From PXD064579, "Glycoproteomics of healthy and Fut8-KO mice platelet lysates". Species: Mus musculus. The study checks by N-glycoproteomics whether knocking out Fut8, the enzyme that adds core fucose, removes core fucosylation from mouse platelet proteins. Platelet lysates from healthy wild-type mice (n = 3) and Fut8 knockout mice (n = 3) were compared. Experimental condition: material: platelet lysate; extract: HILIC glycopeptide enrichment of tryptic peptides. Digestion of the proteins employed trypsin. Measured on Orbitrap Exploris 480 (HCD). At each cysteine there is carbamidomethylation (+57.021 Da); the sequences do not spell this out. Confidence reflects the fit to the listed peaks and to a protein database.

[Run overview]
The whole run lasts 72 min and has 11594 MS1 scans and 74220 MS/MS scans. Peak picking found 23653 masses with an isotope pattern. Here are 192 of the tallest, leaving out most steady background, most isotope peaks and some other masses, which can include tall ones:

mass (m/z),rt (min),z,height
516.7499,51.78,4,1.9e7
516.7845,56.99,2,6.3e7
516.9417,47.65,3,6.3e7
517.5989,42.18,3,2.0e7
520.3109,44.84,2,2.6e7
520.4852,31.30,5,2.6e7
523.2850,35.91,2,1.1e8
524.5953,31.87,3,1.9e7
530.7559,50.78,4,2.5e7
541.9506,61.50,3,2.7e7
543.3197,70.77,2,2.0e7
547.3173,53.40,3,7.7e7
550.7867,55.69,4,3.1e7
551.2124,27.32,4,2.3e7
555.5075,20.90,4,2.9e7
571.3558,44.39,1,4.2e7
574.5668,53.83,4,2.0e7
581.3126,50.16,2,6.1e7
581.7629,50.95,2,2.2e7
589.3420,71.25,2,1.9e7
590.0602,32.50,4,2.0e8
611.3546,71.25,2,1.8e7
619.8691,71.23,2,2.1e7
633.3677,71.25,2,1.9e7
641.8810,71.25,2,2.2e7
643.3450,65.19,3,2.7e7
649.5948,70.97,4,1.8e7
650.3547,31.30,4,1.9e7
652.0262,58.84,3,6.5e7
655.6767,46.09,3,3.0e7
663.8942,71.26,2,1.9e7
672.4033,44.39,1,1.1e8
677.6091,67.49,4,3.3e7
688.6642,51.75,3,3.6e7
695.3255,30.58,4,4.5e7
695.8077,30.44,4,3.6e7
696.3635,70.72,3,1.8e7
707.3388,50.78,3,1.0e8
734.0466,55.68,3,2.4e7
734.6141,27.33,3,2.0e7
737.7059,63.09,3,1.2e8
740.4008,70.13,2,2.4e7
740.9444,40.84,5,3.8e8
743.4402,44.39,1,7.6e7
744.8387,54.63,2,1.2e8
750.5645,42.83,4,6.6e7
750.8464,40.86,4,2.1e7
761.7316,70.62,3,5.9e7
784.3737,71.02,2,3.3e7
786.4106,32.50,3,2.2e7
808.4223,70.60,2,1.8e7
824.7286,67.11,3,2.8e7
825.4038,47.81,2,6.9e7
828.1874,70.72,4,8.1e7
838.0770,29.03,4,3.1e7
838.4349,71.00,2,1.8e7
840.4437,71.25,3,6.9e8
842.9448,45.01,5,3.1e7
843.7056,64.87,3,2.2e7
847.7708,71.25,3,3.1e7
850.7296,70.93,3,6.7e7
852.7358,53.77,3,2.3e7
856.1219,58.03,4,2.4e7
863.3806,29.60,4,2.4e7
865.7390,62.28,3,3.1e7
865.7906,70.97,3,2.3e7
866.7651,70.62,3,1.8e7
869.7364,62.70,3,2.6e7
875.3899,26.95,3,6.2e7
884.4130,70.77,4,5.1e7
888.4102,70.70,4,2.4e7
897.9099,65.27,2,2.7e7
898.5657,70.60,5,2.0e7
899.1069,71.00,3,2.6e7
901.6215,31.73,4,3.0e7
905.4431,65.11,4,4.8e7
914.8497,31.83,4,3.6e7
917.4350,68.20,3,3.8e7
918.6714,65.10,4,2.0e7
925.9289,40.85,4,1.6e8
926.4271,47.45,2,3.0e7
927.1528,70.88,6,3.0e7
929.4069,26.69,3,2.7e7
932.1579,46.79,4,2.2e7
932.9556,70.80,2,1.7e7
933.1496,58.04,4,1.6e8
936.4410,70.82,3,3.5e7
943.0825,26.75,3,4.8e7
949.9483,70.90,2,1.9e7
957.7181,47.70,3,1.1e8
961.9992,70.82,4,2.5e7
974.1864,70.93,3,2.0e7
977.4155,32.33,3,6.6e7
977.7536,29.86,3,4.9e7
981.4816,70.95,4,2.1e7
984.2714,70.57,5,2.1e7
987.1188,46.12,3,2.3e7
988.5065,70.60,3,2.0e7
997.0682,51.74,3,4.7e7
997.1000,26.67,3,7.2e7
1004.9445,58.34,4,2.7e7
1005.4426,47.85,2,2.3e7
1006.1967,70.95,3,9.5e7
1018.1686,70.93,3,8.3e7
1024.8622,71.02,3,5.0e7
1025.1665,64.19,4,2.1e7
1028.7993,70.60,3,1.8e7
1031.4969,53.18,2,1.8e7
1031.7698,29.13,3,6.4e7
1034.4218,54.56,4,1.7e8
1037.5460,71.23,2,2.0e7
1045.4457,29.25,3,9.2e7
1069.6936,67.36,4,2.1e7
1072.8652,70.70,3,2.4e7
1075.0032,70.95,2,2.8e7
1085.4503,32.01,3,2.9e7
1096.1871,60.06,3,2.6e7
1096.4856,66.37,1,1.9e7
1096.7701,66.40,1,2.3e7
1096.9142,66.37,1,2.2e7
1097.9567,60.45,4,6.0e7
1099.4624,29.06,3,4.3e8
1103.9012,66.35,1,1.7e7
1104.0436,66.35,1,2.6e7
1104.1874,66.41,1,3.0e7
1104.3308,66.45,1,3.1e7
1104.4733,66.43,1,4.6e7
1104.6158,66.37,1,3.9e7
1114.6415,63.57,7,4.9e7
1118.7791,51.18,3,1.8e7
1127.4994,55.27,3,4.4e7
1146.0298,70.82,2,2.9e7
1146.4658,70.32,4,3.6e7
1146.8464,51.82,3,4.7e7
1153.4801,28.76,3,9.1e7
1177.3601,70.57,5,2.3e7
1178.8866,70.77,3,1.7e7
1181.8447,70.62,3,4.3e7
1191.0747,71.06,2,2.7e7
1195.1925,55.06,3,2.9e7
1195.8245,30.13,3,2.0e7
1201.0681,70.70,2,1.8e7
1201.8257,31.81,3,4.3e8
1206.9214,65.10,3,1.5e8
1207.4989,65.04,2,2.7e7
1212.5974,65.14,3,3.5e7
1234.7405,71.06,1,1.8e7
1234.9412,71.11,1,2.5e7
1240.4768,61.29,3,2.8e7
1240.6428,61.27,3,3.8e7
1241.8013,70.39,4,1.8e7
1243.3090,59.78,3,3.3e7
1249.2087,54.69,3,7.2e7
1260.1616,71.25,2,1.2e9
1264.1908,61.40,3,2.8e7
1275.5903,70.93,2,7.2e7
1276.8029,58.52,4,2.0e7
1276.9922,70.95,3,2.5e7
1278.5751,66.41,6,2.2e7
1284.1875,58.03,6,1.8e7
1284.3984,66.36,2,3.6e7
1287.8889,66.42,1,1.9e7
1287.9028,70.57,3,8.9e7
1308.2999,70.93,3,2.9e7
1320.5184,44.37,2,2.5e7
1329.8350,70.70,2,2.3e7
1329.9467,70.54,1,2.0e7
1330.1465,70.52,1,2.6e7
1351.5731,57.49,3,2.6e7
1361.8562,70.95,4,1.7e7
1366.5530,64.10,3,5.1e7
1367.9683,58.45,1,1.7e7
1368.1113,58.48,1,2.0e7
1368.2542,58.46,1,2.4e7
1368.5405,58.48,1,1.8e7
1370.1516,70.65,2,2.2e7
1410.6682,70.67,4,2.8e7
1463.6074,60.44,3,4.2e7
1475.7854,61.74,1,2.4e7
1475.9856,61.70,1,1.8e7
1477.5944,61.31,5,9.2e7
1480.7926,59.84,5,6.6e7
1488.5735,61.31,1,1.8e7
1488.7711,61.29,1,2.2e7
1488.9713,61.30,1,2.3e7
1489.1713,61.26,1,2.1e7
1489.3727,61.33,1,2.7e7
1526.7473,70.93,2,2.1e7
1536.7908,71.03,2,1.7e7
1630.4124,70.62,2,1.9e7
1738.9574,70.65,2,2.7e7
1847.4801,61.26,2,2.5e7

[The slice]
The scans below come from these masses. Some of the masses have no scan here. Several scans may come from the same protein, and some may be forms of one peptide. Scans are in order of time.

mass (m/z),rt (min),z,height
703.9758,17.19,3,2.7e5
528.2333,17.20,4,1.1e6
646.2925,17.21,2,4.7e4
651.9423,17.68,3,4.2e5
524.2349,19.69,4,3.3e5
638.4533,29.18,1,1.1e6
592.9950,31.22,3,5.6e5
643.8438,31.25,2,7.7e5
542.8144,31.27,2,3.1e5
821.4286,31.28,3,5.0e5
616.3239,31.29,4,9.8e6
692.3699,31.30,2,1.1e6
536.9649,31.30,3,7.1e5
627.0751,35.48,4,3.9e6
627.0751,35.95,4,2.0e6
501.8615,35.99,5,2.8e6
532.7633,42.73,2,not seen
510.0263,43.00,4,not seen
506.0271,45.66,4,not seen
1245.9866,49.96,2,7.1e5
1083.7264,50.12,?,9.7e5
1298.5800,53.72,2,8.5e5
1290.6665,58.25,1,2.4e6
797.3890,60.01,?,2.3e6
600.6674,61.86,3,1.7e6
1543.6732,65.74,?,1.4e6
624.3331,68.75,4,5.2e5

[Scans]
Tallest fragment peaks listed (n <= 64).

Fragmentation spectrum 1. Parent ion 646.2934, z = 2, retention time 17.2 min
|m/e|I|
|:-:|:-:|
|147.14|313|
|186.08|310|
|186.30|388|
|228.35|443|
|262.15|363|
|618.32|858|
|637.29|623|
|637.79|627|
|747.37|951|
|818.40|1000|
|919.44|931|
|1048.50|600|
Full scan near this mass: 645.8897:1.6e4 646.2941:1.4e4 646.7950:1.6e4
Top hit: ENETAEGEEKR
Confidence: firm, 99%
Runners-up: n/a
Source protein: Caldesmon 1 (Cald1, E9QA15)
Annotation: 818.40: y7 | 747.37: y6 | 618.32: y5 | 637.79: prec-H2O++ 13C | 637.29: prec-H2O++ | 1048.50: y9

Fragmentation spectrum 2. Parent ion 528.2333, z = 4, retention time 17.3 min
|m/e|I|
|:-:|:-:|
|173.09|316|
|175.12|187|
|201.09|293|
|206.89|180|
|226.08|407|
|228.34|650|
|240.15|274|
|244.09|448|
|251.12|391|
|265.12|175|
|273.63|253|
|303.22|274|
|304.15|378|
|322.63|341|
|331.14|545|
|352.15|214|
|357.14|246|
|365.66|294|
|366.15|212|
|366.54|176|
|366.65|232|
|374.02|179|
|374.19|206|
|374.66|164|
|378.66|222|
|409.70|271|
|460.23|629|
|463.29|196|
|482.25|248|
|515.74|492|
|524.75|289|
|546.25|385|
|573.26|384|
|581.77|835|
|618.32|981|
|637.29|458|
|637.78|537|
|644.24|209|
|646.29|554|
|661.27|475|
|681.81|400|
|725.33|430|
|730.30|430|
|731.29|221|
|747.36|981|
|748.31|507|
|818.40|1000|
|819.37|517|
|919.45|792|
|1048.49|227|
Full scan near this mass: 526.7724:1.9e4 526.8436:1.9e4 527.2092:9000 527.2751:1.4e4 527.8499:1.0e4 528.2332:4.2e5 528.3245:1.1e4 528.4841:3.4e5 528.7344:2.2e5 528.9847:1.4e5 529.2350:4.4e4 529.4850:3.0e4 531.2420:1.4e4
Compared with scan 1, this peptide measures about 818.33 Da heavier. The two peak together, so the shorter may have broken off the longer in the ion source. Shared peaks include that scan's y5, y6, y7 and y9.
Top hit: RM[+15.9949]QNDSAENETAEGEEKR
Confidence: firm, 99%
Runners-up: n/a
Source protein: Caldesmon 1 (Cald1, E9QA15)
Annotation: 818.40: y7 | 747.36: y6 | 618.32: y5 | 581.77: y10++ | 919.45: y8 | 460.23: y8++ | 646.29: y11++ | 331.14: b5++ | 637.78: y11-NH3++ | 748.31: b6 | 515.74: y9-H2O++ | 661.27: b5 | 637.29: y11-H2O++ | 244.09: internal EN | 725.33: y13++ | 730.30: b6-H2O | 226.08: internal EN-H2O | 681.81: y12++ | 546.25: b4 | 573.26: y10-NH3++ | 304.15: b2 | 322.63: b5-NH3++ | 173.09: internal TA | 365.66: b6-H2O++ | 201.09: internal AE | 524.75: y9++ | 303.22: y2 | 240.15: b2-CH4SO | 409.70: y7++ | 273.63: b4++ | 482.25: b4-CH4SO | 1048.49: y9 | 731.29: b6-NH3 | 644.24: b5-NH3 | 374.19: y6++ | 175.12: y1 | 265.12: b4-NH3++ | 374.66: b6++

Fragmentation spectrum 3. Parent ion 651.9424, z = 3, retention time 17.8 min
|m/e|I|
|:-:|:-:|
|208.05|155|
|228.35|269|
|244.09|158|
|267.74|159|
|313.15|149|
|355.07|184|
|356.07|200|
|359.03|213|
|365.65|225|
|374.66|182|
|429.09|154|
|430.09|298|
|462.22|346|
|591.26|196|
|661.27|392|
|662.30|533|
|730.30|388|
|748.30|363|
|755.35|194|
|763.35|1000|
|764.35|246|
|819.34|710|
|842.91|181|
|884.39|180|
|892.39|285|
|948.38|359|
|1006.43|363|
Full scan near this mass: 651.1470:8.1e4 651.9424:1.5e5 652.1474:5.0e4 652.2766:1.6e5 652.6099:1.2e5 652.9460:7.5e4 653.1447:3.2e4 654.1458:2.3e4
Against scan 2, the neutral mass is about 156.10 Da lighter. The peaks in common include scan 2's b5, b6 and b6++. Shifted by that mass: that scan's y5 to 462.22 (y4 here), y6 to 591.26 (y5 here), y7 to 662.30 (y6 here), y8 to 763.35 (y7 here), y9 to 892.39 (y8 here).
Top hit: RM[+15.9949]QNDSAENETAEGEEK
Confidence: firm, 99%
Runners-up: n/a
Source protein: Caldesmon 1 (Cald1, E9QA15)
Annotation: 763.35: y7 | 819.34: b7 | 662.30: y6 | 661.27: b5 | 730.30: b6-H2O | 1006.43: y9 | 748.30: b6 | 948.38: b8 | 462.22: y4 | 892.39: y8 | 365.65: b6-H2O++ | 591.26: y5 | 374.66: b6++ | 884.39: b8-CH4SO | 244.09: internal EN

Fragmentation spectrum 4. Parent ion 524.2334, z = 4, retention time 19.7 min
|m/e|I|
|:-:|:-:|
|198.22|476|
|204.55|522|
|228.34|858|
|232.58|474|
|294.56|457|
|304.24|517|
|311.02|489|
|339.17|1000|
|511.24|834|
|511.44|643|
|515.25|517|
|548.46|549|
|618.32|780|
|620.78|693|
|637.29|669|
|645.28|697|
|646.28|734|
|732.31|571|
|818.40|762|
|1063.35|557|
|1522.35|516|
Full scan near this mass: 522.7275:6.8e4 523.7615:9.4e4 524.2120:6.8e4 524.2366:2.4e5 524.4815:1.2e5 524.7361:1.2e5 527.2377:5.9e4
Compared with scan 2, the neutral mass is about 16.00 Da lighter. The peaks in common include that scan's y5 and y7. Moved by the same mass: scan 2's b5 to 645.28, b6 to 732.31.
Top hit: RMQNDSAENETAEGEEKR
Confidence: good, 90%
Runners-up: n/a
Source protein: Caldesmon 1 (Cald1, E9QA15)
Annotation: 618.32: y5 | 818.40: y7 | 645.28: b5 | 637.29: y11-H2O++ | 732.31: b6

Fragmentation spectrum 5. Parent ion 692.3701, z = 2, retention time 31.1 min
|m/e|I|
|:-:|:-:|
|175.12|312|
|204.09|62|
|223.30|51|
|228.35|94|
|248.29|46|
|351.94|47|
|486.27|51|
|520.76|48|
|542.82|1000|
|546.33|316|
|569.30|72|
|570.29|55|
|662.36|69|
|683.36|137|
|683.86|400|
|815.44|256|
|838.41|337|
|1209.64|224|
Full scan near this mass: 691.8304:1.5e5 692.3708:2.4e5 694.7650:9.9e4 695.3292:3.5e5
Top hit: PSDLRPGDVSGKR
Confidence: good, 90%
Runners-up: n/a
Source protein: Caldesmon 1 (Cald1, E9QA15)
Annotation: 542.82: y10++ | 683.86: prec-NH3++ | 838.41: b8 | 546.33: y5 | 175.12: y1 | 815.44: y8 | 1209.64: b12 | 683.36: prec-H2O++ | 569.30: b5 | 486.27: y9++

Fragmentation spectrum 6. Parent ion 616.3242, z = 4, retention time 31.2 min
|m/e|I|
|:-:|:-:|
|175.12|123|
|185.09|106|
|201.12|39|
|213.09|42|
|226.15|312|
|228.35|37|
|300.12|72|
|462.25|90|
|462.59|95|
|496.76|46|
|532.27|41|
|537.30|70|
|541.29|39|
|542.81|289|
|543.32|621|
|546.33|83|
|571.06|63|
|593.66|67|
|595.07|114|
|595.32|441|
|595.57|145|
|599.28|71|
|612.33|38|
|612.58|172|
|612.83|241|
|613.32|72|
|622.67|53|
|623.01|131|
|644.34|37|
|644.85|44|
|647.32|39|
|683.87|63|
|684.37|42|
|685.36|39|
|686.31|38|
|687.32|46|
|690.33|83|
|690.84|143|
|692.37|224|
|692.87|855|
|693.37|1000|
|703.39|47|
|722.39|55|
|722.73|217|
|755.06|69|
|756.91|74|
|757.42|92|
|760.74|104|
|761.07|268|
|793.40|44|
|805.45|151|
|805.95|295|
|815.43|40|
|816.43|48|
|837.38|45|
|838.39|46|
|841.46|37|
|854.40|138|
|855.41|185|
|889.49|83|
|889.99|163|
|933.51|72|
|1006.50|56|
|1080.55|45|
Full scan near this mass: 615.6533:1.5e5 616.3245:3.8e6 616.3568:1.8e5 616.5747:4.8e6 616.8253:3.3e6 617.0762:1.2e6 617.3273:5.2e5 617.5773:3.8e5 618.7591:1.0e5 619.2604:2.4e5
Compared with scan 5, this peptide measures about 1078.54 Da heavier. Shared peaks include scan 5's y1, y5, y8 and y10++.
Top hit: SPDGNKSPAPKPSDLRPGDVSGKR
Confidence: good, 90%
Runners-up: n/a
Source protein: Caldesmon 1 (Cald1, E9QA15)
Annotation: 542.81: y10++ | 692.37: y13++ | 854.40: b9 | 175.12: y1 | 185.09: b2 | 546.33: y5 | 300.12: b3 | 599.28: b6 | 1080.55: b22++ | 837.38: b9-NH3 | 815.43: y8 | 686.31: b7 | 644.34: y6-NH3

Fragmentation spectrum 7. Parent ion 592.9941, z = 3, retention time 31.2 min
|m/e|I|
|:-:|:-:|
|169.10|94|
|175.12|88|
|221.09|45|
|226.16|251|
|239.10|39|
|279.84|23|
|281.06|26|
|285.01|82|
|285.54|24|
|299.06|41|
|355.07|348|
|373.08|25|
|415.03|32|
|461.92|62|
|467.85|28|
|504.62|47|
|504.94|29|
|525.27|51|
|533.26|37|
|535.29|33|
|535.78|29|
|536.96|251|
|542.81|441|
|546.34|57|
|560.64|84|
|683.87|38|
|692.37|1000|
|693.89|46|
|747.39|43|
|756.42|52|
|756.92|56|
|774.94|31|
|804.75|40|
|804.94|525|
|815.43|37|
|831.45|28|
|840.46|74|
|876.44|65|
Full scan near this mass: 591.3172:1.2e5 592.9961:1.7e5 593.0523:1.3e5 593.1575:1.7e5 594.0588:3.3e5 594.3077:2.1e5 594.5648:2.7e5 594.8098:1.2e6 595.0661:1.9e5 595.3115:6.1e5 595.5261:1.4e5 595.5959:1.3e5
Compared with scan 5, this peptide measures about 393.23 Da heavier. The peaks in common include scan 5's y1, y5, y8 and y10++.
Top hit: PAPKPSDLRPGDVSGKR
Confidence: firm, 99%
Runners-up: n/a
Source protein: Caldesmon 1 (Cald1, E9QA15)
Annotation: 692.37: y13++ | 804.94: y15++ | 542.81: y10++ | 226.16: internal PK | 536.96: y15+++ | 169.10: b2 | 175.12: y1 | 560.64: y16+++ | 840.46: y16++ | 546.34: y5 | 756.92: y14++ 13C | 756.42: y14++ | 683.87: y13-NH3++ | 815.43: y8 | 831.45: y16-H2O++

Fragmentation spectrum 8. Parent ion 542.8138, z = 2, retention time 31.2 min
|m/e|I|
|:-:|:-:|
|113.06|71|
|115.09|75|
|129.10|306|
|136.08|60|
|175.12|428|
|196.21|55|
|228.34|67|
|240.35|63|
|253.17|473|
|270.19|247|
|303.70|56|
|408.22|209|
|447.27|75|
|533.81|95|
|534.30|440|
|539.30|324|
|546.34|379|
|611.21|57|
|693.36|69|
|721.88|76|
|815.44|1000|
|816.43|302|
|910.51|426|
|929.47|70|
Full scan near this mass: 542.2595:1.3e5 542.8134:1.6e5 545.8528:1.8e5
Against scan 5, this peptide measures about 299.11 Da lighter. The two peak together, so the shorter may have broken off the longer in the ion source. The peaks in common include that scan's y1, y5 and y8. Moved by the same mass: scan 5's b5 to 270.19 (b2 here), b8 to 539.30 (b5 here), b12 to 910.51 (b9 here).
Top hit: LRPGDVSGKR
Confidence: fair, 80%
Runners-up: n/a
Source protein: Caldesmon 1 (Cald1, E9QA15), if the peptide is right
Annotation: 815.44: y8 | 253.17: b2-NH3 | 534.30: prec-NH3++ | 175.12: y1 | 910.51: b9 | 546.34: y5 | 539.30: b5 | 270.19: b2 | 408.22: y8++ | 533.81: prec-H2O++ | 447.27: y4

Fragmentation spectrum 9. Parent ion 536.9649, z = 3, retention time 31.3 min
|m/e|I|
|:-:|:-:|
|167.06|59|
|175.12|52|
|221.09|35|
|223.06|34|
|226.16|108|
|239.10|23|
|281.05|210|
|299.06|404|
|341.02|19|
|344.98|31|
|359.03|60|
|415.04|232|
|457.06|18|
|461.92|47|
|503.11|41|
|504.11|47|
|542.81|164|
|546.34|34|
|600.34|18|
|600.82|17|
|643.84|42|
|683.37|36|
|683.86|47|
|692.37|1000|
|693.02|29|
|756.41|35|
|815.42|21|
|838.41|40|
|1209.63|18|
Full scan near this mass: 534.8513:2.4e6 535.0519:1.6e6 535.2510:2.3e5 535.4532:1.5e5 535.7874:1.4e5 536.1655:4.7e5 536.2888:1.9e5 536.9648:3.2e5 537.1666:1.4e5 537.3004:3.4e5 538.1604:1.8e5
Against scan 7, this peptide measures about 168.09 Da lighter. Shared peaks include that scan's y1, y5, y8, y10++, y13++ and y14++.
Top hit: PKPSDLRPGDVSGKR
Confidence: firm, 99%
Runners-up: n/a
Source protein: Caldesmon 1 (Cald1, E9QA15)
Annotation: 692.37: y13++ | 542.81: y10++ | 226.16: b2 | 175.12: y1 | 461.92: y13+++ | 683.86: y13-NH3++ | 643.84: y12++ | 683.37: y13-H2O++ | 756.41: y14++ | 546.34: y5 | 815.42: y8

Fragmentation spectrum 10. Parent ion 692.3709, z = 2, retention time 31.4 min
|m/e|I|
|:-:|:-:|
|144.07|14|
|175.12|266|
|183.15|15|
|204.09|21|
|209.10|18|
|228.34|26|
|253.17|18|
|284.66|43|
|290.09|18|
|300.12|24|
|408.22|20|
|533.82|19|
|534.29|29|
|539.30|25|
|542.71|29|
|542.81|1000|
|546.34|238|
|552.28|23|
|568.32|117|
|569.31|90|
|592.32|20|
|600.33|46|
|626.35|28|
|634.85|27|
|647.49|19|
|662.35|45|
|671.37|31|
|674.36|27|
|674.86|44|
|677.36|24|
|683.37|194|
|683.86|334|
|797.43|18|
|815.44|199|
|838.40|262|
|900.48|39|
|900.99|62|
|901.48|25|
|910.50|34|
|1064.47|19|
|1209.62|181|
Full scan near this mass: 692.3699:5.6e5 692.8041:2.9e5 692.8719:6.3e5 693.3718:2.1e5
Same precursor as scan 5 and at about the same time. The peaks in common include scan 5's b8, b12, y1, y5, y8 and y10++.
Top hit: PSDLRPGDVSGKR
Confidence: good, 85%
Runners-up: n/a
Source protein: Caldesmon 1 (Cald1, E9QA15)
Annotation: 542.81: y10++ | 683.86: prec-NH3++ | 175.12: y1 | 838.40: b8 | 546.34: y5 | 815.44: y8 | 683.37: prec-H2O++ | 1209.62: b12 | 600.33: y11++ | 300.12: b3 | 552.28: b5-NH3 | 408.22: y8++ | 797.43: y8-H2O

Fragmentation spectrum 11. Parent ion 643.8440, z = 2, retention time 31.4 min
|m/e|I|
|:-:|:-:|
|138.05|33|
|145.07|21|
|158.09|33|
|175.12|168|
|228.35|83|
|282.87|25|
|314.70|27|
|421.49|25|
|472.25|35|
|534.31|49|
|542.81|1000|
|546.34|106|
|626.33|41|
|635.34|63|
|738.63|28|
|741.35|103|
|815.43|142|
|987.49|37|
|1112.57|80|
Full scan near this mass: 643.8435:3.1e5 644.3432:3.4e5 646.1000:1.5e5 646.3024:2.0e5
Against scan 5, this peptide measures about 97.05 Da lighter. Shared peaks include scan 5's y1, y5, y8 and y10++. Moved by the same mass: scan 5's b5 to 472.25 (b4 here), b8 to 741.35 (b7 here), b12 to 1112.57 (b11 here).
Top hit: SDLRPGDVSGKR
Confidence: good, 90%
Runners-up: n/a
Source protein: Caldesmon 1 (Cald1, E9QA15)
Annotation: 542.81: y10++ | 175.12: y1 | 815.43: y8 | 546.34: y5 | 741.35: b7 | 1112.57: b11 | 635.34: prec-NH3++ | 534.31: y10-NH3++ | 626.33: b6 | 472.25: b4 | 158.09: y1-NH3

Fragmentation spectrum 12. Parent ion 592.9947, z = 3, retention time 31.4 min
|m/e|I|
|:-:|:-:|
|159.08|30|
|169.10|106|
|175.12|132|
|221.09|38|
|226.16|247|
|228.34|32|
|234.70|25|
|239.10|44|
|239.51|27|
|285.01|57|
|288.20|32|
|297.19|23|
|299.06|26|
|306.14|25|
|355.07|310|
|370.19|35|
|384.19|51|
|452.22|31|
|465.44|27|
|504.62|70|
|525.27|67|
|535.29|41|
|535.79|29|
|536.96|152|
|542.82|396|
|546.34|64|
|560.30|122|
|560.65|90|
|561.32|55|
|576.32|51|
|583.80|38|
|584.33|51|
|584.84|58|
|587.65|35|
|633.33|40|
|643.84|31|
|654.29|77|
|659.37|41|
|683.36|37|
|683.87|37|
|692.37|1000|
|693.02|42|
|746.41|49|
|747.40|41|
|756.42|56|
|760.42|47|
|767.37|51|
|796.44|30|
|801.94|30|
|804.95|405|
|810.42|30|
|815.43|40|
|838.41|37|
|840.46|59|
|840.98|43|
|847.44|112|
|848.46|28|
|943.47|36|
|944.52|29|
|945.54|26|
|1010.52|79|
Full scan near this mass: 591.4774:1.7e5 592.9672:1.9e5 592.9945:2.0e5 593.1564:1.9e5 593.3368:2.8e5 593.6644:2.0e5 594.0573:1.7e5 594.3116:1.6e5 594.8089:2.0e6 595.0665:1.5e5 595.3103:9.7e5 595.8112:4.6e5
Same precursor as scan 7 and at about the same time. Shared peaks include scan 7's y8, y10++, y13++, y14++, y15++, y15+++, y16++ and y16+++.
Top hit: PAPKPSDLRPGDVSGKR
Confidence: firm, 99%
Runners-up: n/a
Source protein: Caldesmon 1 (Cald1, E9QA15)
Annotation: 692.37: y13++ | 804.95: y15++ | 542.82: y10++ | 226.16: internal PK | 536.96: y15+++ | 175.12: y1 | 169.10: b2 | 560.65: y16+++ | 546.34: y5 | 840.46: y16++ | 756.42: y14++ | 815.43: y8 | 683.87: y13-NH3++ | 683.36: y13-H2O++ | 643.84: y12++ | 796.44: y15-NH3++ | 801.94: b16++ | 297.19: internal APK

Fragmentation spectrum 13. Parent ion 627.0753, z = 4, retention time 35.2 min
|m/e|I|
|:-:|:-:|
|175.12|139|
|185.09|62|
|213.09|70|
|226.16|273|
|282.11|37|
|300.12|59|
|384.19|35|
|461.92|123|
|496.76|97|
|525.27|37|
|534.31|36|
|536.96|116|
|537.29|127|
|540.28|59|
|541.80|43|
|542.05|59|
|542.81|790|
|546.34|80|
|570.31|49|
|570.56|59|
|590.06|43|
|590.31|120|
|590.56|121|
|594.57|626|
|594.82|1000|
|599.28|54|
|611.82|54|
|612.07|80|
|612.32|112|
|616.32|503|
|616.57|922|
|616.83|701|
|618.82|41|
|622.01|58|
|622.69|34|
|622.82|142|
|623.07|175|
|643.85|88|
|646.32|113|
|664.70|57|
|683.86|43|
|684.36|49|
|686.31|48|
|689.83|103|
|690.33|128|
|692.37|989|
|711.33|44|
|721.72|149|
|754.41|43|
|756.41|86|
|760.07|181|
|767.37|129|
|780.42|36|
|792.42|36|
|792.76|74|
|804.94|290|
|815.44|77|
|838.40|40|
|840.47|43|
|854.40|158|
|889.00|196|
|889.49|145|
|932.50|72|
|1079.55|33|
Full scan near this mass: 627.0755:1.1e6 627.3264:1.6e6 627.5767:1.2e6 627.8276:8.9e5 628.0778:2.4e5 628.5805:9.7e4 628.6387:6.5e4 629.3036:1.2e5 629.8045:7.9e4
Top hit: no confident match

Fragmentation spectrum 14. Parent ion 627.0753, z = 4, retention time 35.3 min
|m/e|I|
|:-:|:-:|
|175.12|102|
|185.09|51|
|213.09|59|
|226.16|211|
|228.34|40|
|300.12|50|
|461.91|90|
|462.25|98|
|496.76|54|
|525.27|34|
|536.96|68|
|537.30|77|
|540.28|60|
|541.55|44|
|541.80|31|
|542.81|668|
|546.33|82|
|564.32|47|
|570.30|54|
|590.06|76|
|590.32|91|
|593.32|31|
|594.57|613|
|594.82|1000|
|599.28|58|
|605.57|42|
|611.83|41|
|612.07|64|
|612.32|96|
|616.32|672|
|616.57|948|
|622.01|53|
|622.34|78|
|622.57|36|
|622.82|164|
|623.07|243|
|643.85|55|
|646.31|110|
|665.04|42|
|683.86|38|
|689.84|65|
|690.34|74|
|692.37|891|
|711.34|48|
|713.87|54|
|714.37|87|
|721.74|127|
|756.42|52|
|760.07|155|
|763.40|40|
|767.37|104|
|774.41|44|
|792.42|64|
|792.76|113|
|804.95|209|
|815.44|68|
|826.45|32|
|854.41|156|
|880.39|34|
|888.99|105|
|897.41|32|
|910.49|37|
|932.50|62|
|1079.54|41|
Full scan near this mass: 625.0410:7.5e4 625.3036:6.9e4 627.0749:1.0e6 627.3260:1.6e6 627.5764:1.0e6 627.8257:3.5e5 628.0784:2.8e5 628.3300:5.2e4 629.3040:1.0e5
Against scan 6, this peptide measures about 43.00 Da heavier. The peaks in common include scan 6's b2, b3, y1, y5, y8, y10++ and y13++. Shifted by that mass: scan 6's b9 to 897.41.
Top hit: SPDGNK[+43.0058]SPAPKPSDLRPGDVSGKR
Confidence: fair, 75%
Runners-up: n/a
Source protein: Caldesmon 1 (Cald1, E9QA15), if the peptide is right
Annotation: 692.37: y13++ | 542.81: y10++ | 623.07: prec-NH3++++ 13C | 804.95: y15++ | 622.82: prec-NH3++++ | 888.99: y17++ | 175.12: y1 | 462.25: y13+++ 13C | 461.91: y13+++ | 546.33: y5 | 622.34: y18+++ 13C | 537.30: y15+++ 13C | 536.96: y15+++ | 815.44: y8 | 932.50: y18++ | 643.85: y12++ | 622.01: y18+++ | 756.42: y14++ | 185.09: b2 | 300.12: b3 | 711.34: b14++ | 774.41: y22+++ | 683.86: y13-NH3++ | 622.57: prec-H2O++++ | 880.39: b9-NH3 | 525.27: internal PKPSD | 897.41: b9

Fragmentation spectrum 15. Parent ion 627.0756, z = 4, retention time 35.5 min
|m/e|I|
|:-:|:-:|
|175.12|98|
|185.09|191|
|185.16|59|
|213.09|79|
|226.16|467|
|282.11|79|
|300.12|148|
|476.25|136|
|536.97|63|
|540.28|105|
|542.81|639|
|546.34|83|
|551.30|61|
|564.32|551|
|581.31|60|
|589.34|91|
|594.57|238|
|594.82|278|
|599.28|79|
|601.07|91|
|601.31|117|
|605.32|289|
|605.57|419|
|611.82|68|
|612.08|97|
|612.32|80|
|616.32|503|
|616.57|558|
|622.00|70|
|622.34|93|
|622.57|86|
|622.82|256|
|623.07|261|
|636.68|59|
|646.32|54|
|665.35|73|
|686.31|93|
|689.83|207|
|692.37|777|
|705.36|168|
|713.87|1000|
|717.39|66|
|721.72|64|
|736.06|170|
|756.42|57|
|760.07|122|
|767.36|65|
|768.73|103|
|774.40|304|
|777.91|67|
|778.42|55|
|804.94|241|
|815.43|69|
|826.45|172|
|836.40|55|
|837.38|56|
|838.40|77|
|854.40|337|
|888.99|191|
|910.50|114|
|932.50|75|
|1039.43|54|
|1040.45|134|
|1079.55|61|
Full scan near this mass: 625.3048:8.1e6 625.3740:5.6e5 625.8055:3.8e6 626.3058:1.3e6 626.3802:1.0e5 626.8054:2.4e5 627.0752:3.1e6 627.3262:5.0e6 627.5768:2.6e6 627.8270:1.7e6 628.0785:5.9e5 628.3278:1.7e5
Top hit: SPDGNKSPAPKPSDLRPGDVSGK[+43.0058]R
Confidence: tentative, 40%
Runners-up: SPDGNKSPAPK[+43.0058]PSDLRPGDVSGKR - speculative, 10%
Source protein: Caldesmon 1 (Cald1, E9QA15), if the peptide is right
Annotation (first sequence): 713.87: y13++ | 564.32: y10++ | 226.16: internal PK | 605.57: y23++++ 13C | 854.40: b9 | 774.40: y22+++ | 605.32: y23++++ | 623.07: prec-NH3++++ 13C | 622.82: prec-NH3++++ | 689.83: b14++ | 185.09: b2 | 826.45: y15++ | 736.06: y21+++ | 705.36: y13-NH3++ | 300.12: b3 | 476.25: y13+++ | 601.31: b18+++ | 910.50: y17++ | 540.28: b11++ | 175.12: y1 | 686.31: b7 | 589.34: y5 | 622.57: prec-H2O++++ | 213.09: internal PD | 282.11: b3-H2O | 599.28: b6 | 665.35: y12++ | 1079.55: b11 | 551.30: y15+++ | 836.40: b9-H2O

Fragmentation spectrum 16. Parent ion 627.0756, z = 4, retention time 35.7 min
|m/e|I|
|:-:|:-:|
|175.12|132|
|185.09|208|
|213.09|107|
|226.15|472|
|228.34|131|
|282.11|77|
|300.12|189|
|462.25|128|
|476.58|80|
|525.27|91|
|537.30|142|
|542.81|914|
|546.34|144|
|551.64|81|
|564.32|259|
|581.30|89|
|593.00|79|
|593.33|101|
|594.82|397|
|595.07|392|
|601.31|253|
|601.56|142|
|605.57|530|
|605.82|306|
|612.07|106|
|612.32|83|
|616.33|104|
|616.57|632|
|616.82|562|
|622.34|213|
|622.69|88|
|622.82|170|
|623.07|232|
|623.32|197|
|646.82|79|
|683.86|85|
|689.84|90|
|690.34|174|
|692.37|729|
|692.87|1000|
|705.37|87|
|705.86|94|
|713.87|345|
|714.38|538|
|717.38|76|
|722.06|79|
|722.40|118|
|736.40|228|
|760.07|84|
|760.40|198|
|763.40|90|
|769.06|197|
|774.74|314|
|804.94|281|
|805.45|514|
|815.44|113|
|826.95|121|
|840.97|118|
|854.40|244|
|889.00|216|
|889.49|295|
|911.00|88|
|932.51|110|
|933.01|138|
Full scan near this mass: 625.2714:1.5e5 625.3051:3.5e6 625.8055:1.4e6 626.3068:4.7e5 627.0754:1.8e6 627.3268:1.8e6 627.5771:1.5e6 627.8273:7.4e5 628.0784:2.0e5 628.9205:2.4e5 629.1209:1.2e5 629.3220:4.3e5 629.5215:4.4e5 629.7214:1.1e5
Top hit: not identified

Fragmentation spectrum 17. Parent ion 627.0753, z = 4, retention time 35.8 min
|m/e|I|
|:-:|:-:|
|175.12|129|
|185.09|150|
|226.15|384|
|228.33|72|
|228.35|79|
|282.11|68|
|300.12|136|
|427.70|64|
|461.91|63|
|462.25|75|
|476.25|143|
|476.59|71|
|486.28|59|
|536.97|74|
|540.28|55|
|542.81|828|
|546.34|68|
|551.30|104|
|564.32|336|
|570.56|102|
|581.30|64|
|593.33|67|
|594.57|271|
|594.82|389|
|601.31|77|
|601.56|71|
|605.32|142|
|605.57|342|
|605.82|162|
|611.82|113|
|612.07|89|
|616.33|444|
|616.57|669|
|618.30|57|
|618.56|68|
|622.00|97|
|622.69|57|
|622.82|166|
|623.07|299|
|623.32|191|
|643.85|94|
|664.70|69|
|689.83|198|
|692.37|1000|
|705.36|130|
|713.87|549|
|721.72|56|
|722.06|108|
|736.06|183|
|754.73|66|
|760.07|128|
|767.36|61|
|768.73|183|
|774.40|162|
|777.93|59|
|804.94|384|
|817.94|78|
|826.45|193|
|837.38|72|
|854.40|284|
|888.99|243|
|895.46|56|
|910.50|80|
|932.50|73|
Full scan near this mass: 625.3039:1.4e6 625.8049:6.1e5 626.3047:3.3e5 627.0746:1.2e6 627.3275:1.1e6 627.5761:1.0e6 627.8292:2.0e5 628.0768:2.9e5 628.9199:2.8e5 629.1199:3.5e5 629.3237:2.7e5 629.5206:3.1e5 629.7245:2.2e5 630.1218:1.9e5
Top hit: SPDGNKSPAPK[+43.0058]PSDLRPGDVSGKR
Confidence: speculative, 35%
Runners-up: n/a
Source protein: Caldesmon 1 (Cald1, E9QA15), if the peptide is right
Annotation: 692.37: y13++ | 542.81: y10++ | 605.57: y23++++ 13C | 623.07: prec-NH3++++ 13C | 854.40: b9 | 826.45: y15++ | 623.32: prec-NH3++++ 13C2 | 736.06: y21+++ | 622.82: prec-NH3++++ | 605.82: y23++++ 13C2 | 774.40: y22+++ | 185.09: b2 | 605.32: y23++++ | 300.12: b3 | 175.12: y1 | 551.30: y15+++ | 643.85: y12++ | 910.50: y17++ | 817.94: y15-NH3++ | 601.31: b12-H2O++ | 462.25: y13+++ 13C | 837.38: b9-NH3 | 282.11: b3-H2O | 546.34: y5 | 427.70: b9++ | 461.91: y13+++ | 486.28: y9++ | 777.93: y14++

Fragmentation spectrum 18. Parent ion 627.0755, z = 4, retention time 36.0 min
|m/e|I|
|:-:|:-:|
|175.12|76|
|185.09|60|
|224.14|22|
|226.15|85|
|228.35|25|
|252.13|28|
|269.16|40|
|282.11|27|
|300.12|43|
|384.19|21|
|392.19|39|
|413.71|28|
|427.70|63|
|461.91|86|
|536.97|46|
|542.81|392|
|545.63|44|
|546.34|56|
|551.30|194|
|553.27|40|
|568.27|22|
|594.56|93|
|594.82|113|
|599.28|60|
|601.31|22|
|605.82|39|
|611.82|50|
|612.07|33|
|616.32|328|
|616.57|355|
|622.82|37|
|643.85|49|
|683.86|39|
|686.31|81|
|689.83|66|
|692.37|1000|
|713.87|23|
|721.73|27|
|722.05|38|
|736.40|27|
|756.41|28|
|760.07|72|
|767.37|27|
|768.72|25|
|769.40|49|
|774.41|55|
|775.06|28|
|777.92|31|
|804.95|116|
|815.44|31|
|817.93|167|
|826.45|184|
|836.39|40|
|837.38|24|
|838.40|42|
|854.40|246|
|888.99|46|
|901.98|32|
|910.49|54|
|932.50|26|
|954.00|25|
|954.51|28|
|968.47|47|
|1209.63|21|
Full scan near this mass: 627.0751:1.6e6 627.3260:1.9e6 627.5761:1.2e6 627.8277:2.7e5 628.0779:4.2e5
Relative to scan 6, this peptide measures about 43.01 Da heavier. Recurring here: that scan's b6, b7, b9, y1, y5, y8, y10++ and y13++.
Top hit: SPDGNKSPAPK[+43.0058]PSDLRPGDVSGKR
Confidence: good, 90%
Runners-up: n/a
Source protein: Caldesmon 1 (Cald1, E9QA15)
Annotation: 692.37: y13++ | 542.81: y10++ | 854.40: b9 | 551.30: y15+++ | 826.45: y15++ | 817.93: y15-NH3++ | 461.91: y13+++ | 686.31: b7 | 175.12: y1 | 427.70: b9++ | 185.09: b2 | 599.28: b6 | 546.34: y5 | 774.41: y22+++ | 910.49: y17++ | 769.40: y14-NH3++ | 643.85: y12++ | 300.12: b3 | 269.16: internal PK[+43.0058] | 836.39: b9-H2O | 553.27: b11-NH3++ | 392.19: b8++ | 683.86: y13-NH3++ | 622.82: prec-NH3++++ | 901.98: y17-NH3++ | 815.44: y8 | 777.92: y14++ | 954.51: y9-NH3 | 282.11: b3-H2O | 954.00: y18++ | 837.38: b9-NH3 | 224.14: y4++ | 568.27: internal PK[+43.0058]PSD | 601.31: b12-H2O++ | 1209.63: y23++

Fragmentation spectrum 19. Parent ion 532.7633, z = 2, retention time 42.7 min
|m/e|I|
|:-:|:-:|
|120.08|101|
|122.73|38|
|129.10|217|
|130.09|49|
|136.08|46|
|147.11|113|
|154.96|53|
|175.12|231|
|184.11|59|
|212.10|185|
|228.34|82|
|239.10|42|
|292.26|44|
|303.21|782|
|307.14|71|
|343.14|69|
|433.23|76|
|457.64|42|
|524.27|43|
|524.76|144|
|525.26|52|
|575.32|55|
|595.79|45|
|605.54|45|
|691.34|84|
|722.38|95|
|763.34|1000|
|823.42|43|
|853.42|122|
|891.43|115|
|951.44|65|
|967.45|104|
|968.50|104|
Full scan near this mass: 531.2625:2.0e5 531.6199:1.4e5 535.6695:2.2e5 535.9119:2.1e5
Top hit: PNMFGKENK
Confidence: firm, 99%
Runners-up: n/a
Source protein: EH domain-containing protein 4 (Ehd4, Q9EQP2)
Annotation: 129.10: y1-H2O | 212.10: b2 | 853.42: y7 | 147.11: y1 | 967.45: y8 | 120.08: imm F | 722.38: y6 | 343.14: b3 | 184.11: a2 | 575.32: y5 | 130.09: y1-NH3

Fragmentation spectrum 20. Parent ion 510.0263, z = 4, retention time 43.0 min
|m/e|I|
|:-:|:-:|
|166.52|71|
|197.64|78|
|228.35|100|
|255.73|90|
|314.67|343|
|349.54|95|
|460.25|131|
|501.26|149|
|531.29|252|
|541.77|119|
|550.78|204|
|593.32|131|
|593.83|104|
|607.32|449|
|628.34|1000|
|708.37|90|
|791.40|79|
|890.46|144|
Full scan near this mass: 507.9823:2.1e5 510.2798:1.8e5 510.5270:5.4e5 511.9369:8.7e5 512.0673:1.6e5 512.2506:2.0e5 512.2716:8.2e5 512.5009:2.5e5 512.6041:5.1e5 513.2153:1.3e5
Top hit: ASKPM[+15.9949]KPAASDLPVPAEGVR
Confidence: good, 90%
Runners-up: n/a
Source protein: Caldesmon 1 (Cald1, E9QA15)
Annotation: 628.34: y6 | 607.32: b12++ | 314.67: y6++ | 531.29: y5 | 550.78: b11++ | 460.25: y4 | 541.77: b11-H2O++

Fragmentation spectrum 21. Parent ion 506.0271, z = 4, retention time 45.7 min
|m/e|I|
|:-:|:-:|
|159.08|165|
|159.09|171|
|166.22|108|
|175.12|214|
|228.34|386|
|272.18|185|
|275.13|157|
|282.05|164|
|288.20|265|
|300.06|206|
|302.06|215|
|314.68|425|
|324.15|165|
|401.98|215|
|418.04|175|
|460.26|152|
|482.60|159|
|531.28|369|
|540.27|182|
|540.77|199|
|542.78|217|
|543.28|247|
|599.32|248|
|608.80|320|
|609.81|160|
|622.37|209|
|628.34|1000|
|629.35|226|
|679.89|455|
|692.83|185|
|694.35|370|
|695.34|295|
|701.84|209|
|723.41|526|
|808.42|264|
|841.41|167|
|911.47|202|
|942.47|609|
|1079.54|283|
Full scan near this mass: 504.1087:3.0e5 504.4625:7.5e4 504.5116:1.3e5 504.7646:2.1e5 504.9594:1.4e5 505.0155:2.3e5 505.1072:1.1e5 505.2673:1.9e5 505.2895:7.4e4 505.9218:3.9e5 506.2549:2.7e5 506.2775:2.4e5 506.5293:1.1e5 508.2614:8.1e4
Compared with scan 20, this peptide measures about 16.00 Da lighter. Shared peaks include that scan's y4, y5, y6 and y6++. Moved by the same mass, divided by the ion's charge: that scan's b11++ to 542.78, b12++ to 599.32.
Top hit: ASKPMKPAASDLPVPAEGVR
Confidence: good, 90%
Runners-up: n/a
Source protein: Caldesmon 1 (Cald1, E9QA15)
Annotation: 628.34: y6 | 314.68: y6++ | 531.28: y5 | 599.32: b12++ | 543.28: b11++ 13C | 542.78: b11++ | 175.12: y1 | 159.08: b2 | 460.26: y4

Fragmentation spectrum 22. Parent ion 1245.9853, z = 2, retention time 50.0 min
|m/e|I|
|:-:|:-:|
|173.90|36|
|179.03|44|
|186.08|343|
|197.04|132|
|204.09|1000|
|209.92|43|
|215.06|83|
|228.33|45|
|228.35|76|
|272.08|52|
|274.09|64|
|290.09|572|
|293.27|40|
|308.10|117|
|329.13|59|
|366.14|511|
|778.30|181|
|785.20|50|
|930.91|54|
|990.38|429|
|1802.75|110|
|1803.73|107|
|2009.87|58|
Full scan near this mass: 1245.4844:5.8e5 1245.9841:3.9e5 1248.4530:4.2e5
Top hit: unknown

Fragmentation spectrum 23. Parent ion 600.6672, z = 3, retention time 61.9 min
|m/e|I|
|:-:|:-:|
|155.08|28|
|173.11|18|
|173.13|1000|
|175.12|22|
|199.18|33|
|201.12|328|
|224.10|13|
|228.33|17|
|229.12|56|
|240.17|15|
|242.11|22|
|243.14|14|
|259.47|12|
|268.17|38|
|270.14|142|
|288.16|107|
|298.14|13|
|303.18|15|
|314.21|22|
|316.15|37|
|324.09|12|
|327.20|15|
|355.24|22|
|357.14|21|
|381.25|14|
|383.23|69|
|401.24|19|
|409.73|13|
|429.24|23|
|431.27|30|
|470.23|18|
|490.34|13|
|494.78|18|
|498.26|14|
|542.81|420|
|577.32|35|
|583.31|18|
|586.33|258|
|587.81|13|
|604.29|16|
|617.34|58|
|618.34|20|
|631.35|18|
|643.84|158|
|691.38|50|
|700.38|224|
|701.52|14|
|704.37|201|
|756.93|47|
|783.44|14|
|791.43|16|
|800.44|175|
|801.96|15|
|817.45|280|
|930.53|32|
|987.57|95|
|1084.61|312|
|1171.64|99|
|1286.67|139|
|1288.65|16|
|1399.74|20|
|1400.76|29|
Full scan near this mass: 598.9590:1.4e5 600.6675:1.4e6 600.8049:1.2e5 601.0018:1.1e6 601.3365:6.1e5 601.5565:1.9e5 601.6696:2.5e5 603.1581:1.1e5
Top hit: SISIIDSPGILSGEKQR
Confidence: firm, 99%
Runners-up: n/a
Source protein: EH domain-containing protein 4 (Ehd4, Q9EQP2)
Annotation: 173.13: a2 | 542.81: y10++ | 201.12: b2 | 1084.61: y10 | 817.45: y7 | 586.33: y11++ | 700.38: y13++ | 704.37: y6 | 800.44: y15++ | 643.84: y12++ | 270.14: b3-H2O | 1286.67: y12 | 288.16: b3 | 1171.64: y11 | 987.57: y9 | 383.23: b4-H2O | 617.34: y5 | 229.12: internal ID | 691.38: y13-H2O++ | 756.93: y14++ | 268.17: internal PGI | 316.15: internal IDS | 577.32: y11-H2O++ | 930.53: y8 | 431.27: y3 | 155.08: internal PG | 429.24: internal SIID | 242.11: internal SPG | 175.12: y1 | 314.21: internal ISI | 357.14: internal DSPG | 1399.74: y13 | 401.24: b4 | 791.43: y15-H2O++ | 303.18: y2 | 381.25: internal PGIL | 224.10: internal SPG-H2O

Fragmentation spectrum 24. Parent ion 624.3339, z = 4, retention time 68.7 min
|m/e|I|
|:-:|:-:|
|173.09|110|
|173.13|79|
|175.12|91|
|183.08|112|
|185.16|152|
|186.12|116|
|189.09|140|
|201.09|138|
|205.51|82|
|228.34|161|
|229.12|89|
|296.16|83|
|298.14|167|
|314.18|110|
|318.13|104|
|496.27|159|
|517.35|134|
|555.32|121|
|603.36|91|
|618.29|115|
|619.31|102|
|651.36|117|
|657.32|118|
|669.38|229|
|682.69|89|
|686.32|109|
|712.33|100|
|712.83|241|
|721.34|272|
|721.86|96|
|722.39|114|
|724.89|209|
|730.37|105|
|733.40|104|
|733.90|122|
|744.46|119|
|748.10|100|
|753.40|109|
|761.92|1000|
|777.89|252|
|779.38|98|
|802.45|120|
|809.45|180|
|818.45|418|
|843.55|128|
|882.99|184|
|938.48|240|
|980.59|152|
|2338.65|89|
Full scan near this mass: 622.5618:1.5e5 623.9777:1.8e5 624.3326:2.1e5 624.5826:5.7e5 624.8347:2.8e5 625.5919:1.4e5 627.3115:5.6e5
Top hit: EAIVTSEELGQDLEHVEVLQKK
Confidence: firm, 99%
Runners-up: n/a
Source protein: Spectrin alpha chain, non-erythrocytic 1 (Sptan1, P16546)
Annotation: 761.92: y13++ | 818.45: y14++ | 938.48: y16-H2O++ | 669.38: y11++ | 724.89: y12-NH3++ | 882.99: y15++ | 809.45: y14-H2O++ | 496.27: b5-H2O | 980.59: y8 | 189.09: internal TS | 201.09: b2 | 843.55: y7 | 733.90: y12++ 13C | 555.32: y9++ | 744.46: y6 | 183.08: b2-H2O | 314.18: b3 | 173.09: a2 | 753.40: y13-NH3++ | 730.37: b7 | 733.40: y12++ | 318.13: internal TSE | 603.36: y10-NH3++ | 229.12: internal DL | 296.16: b3-H2O

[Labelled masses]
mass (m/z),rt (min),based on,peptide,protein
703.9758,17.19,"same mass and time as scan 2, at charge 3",RM[+15.9949]QNDSAENETAEGEEKR,Cald1
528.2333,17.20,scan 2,RM[+15.9949]QNDSAENETAEGEEKR,Cald1
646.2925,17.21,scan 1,ENETAEGEEKR,Cald1
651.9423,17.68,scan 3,RM[+15.9949]QNDSAENETAEGEEK,Cald1
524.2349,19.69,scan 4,RMQNDSAENETAEGEEKR,Cald1
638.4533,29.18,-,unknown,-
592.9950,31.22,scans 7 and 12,PAPKPSDLRPGDVSGKR,Cald1
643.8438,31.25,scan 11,SDLRPGDVSGKR,Cald1
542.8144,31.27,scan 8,LRPGDVSGKR (uncertain),"Cald1, if the peptide is right"
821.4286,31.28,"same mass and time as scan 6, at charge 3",SPDGNKSPAPKPSDLRPGDVSGKR,Cald1
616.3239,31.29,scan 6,SPDGNKSPAPKPSDLRPGDVSGKR,Cald1
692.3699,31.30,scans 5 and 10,PSDLRPGDVSGKR,Cald1
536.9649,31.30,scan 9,PKPSDLRPGDVSGKR,Cald1
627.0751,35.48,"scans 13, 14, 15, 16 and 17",SPDGNK[+43.0058]SPAPKPSDLRPGDVSGKR (uncertain),"Cald1, if the peptide is right"
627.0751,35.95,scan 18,SPDGNKSPAPK[+43.0058]PSDLRPGDVSGKR,Cald1
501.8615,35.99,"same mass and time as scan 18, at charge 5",SPDGNKSPAPK[+43.0058]PSDLRPGDVSGKR,Cald1
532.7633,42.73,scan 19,PNMFGKENK,Ehd4
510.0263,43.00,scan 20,ASKPM[+15.9949]KPAASDLPVPAEGVR,Cald1
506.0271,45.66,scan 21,ASKPMKPAASDLPVPAEGVR,Cald1
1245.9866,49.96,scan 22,unknown,-
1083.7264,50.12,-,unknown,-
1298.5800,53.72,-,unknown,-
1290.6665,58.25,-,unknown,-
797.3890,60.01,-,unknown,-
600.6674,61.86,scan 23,SISIIDSPGILSGEKQR,Ehd4
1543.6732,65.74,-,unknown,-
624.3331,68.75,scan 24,EAIVTSEELGQDLEHVEVLQKK,Sptan1

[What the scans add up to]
- Scans 1, 2, 3, 4, 5, 6, 7, 9, 10, 11, 12, 18, 20 and 21: 9 peptides of Caldesmon 1 (Cald1, E9QA15). These scans cover residues 136-153, 666-685 and 728-751 of its 768 residues. Scans 8, 14, 15 and 17 may belong here too.
- Scans 19 and 23: 2 peptides of EH domain-containing protein 4 (Ehd4, Q9EQP2). These scans cover residues 151-167 and 322-330 of its 541 residues.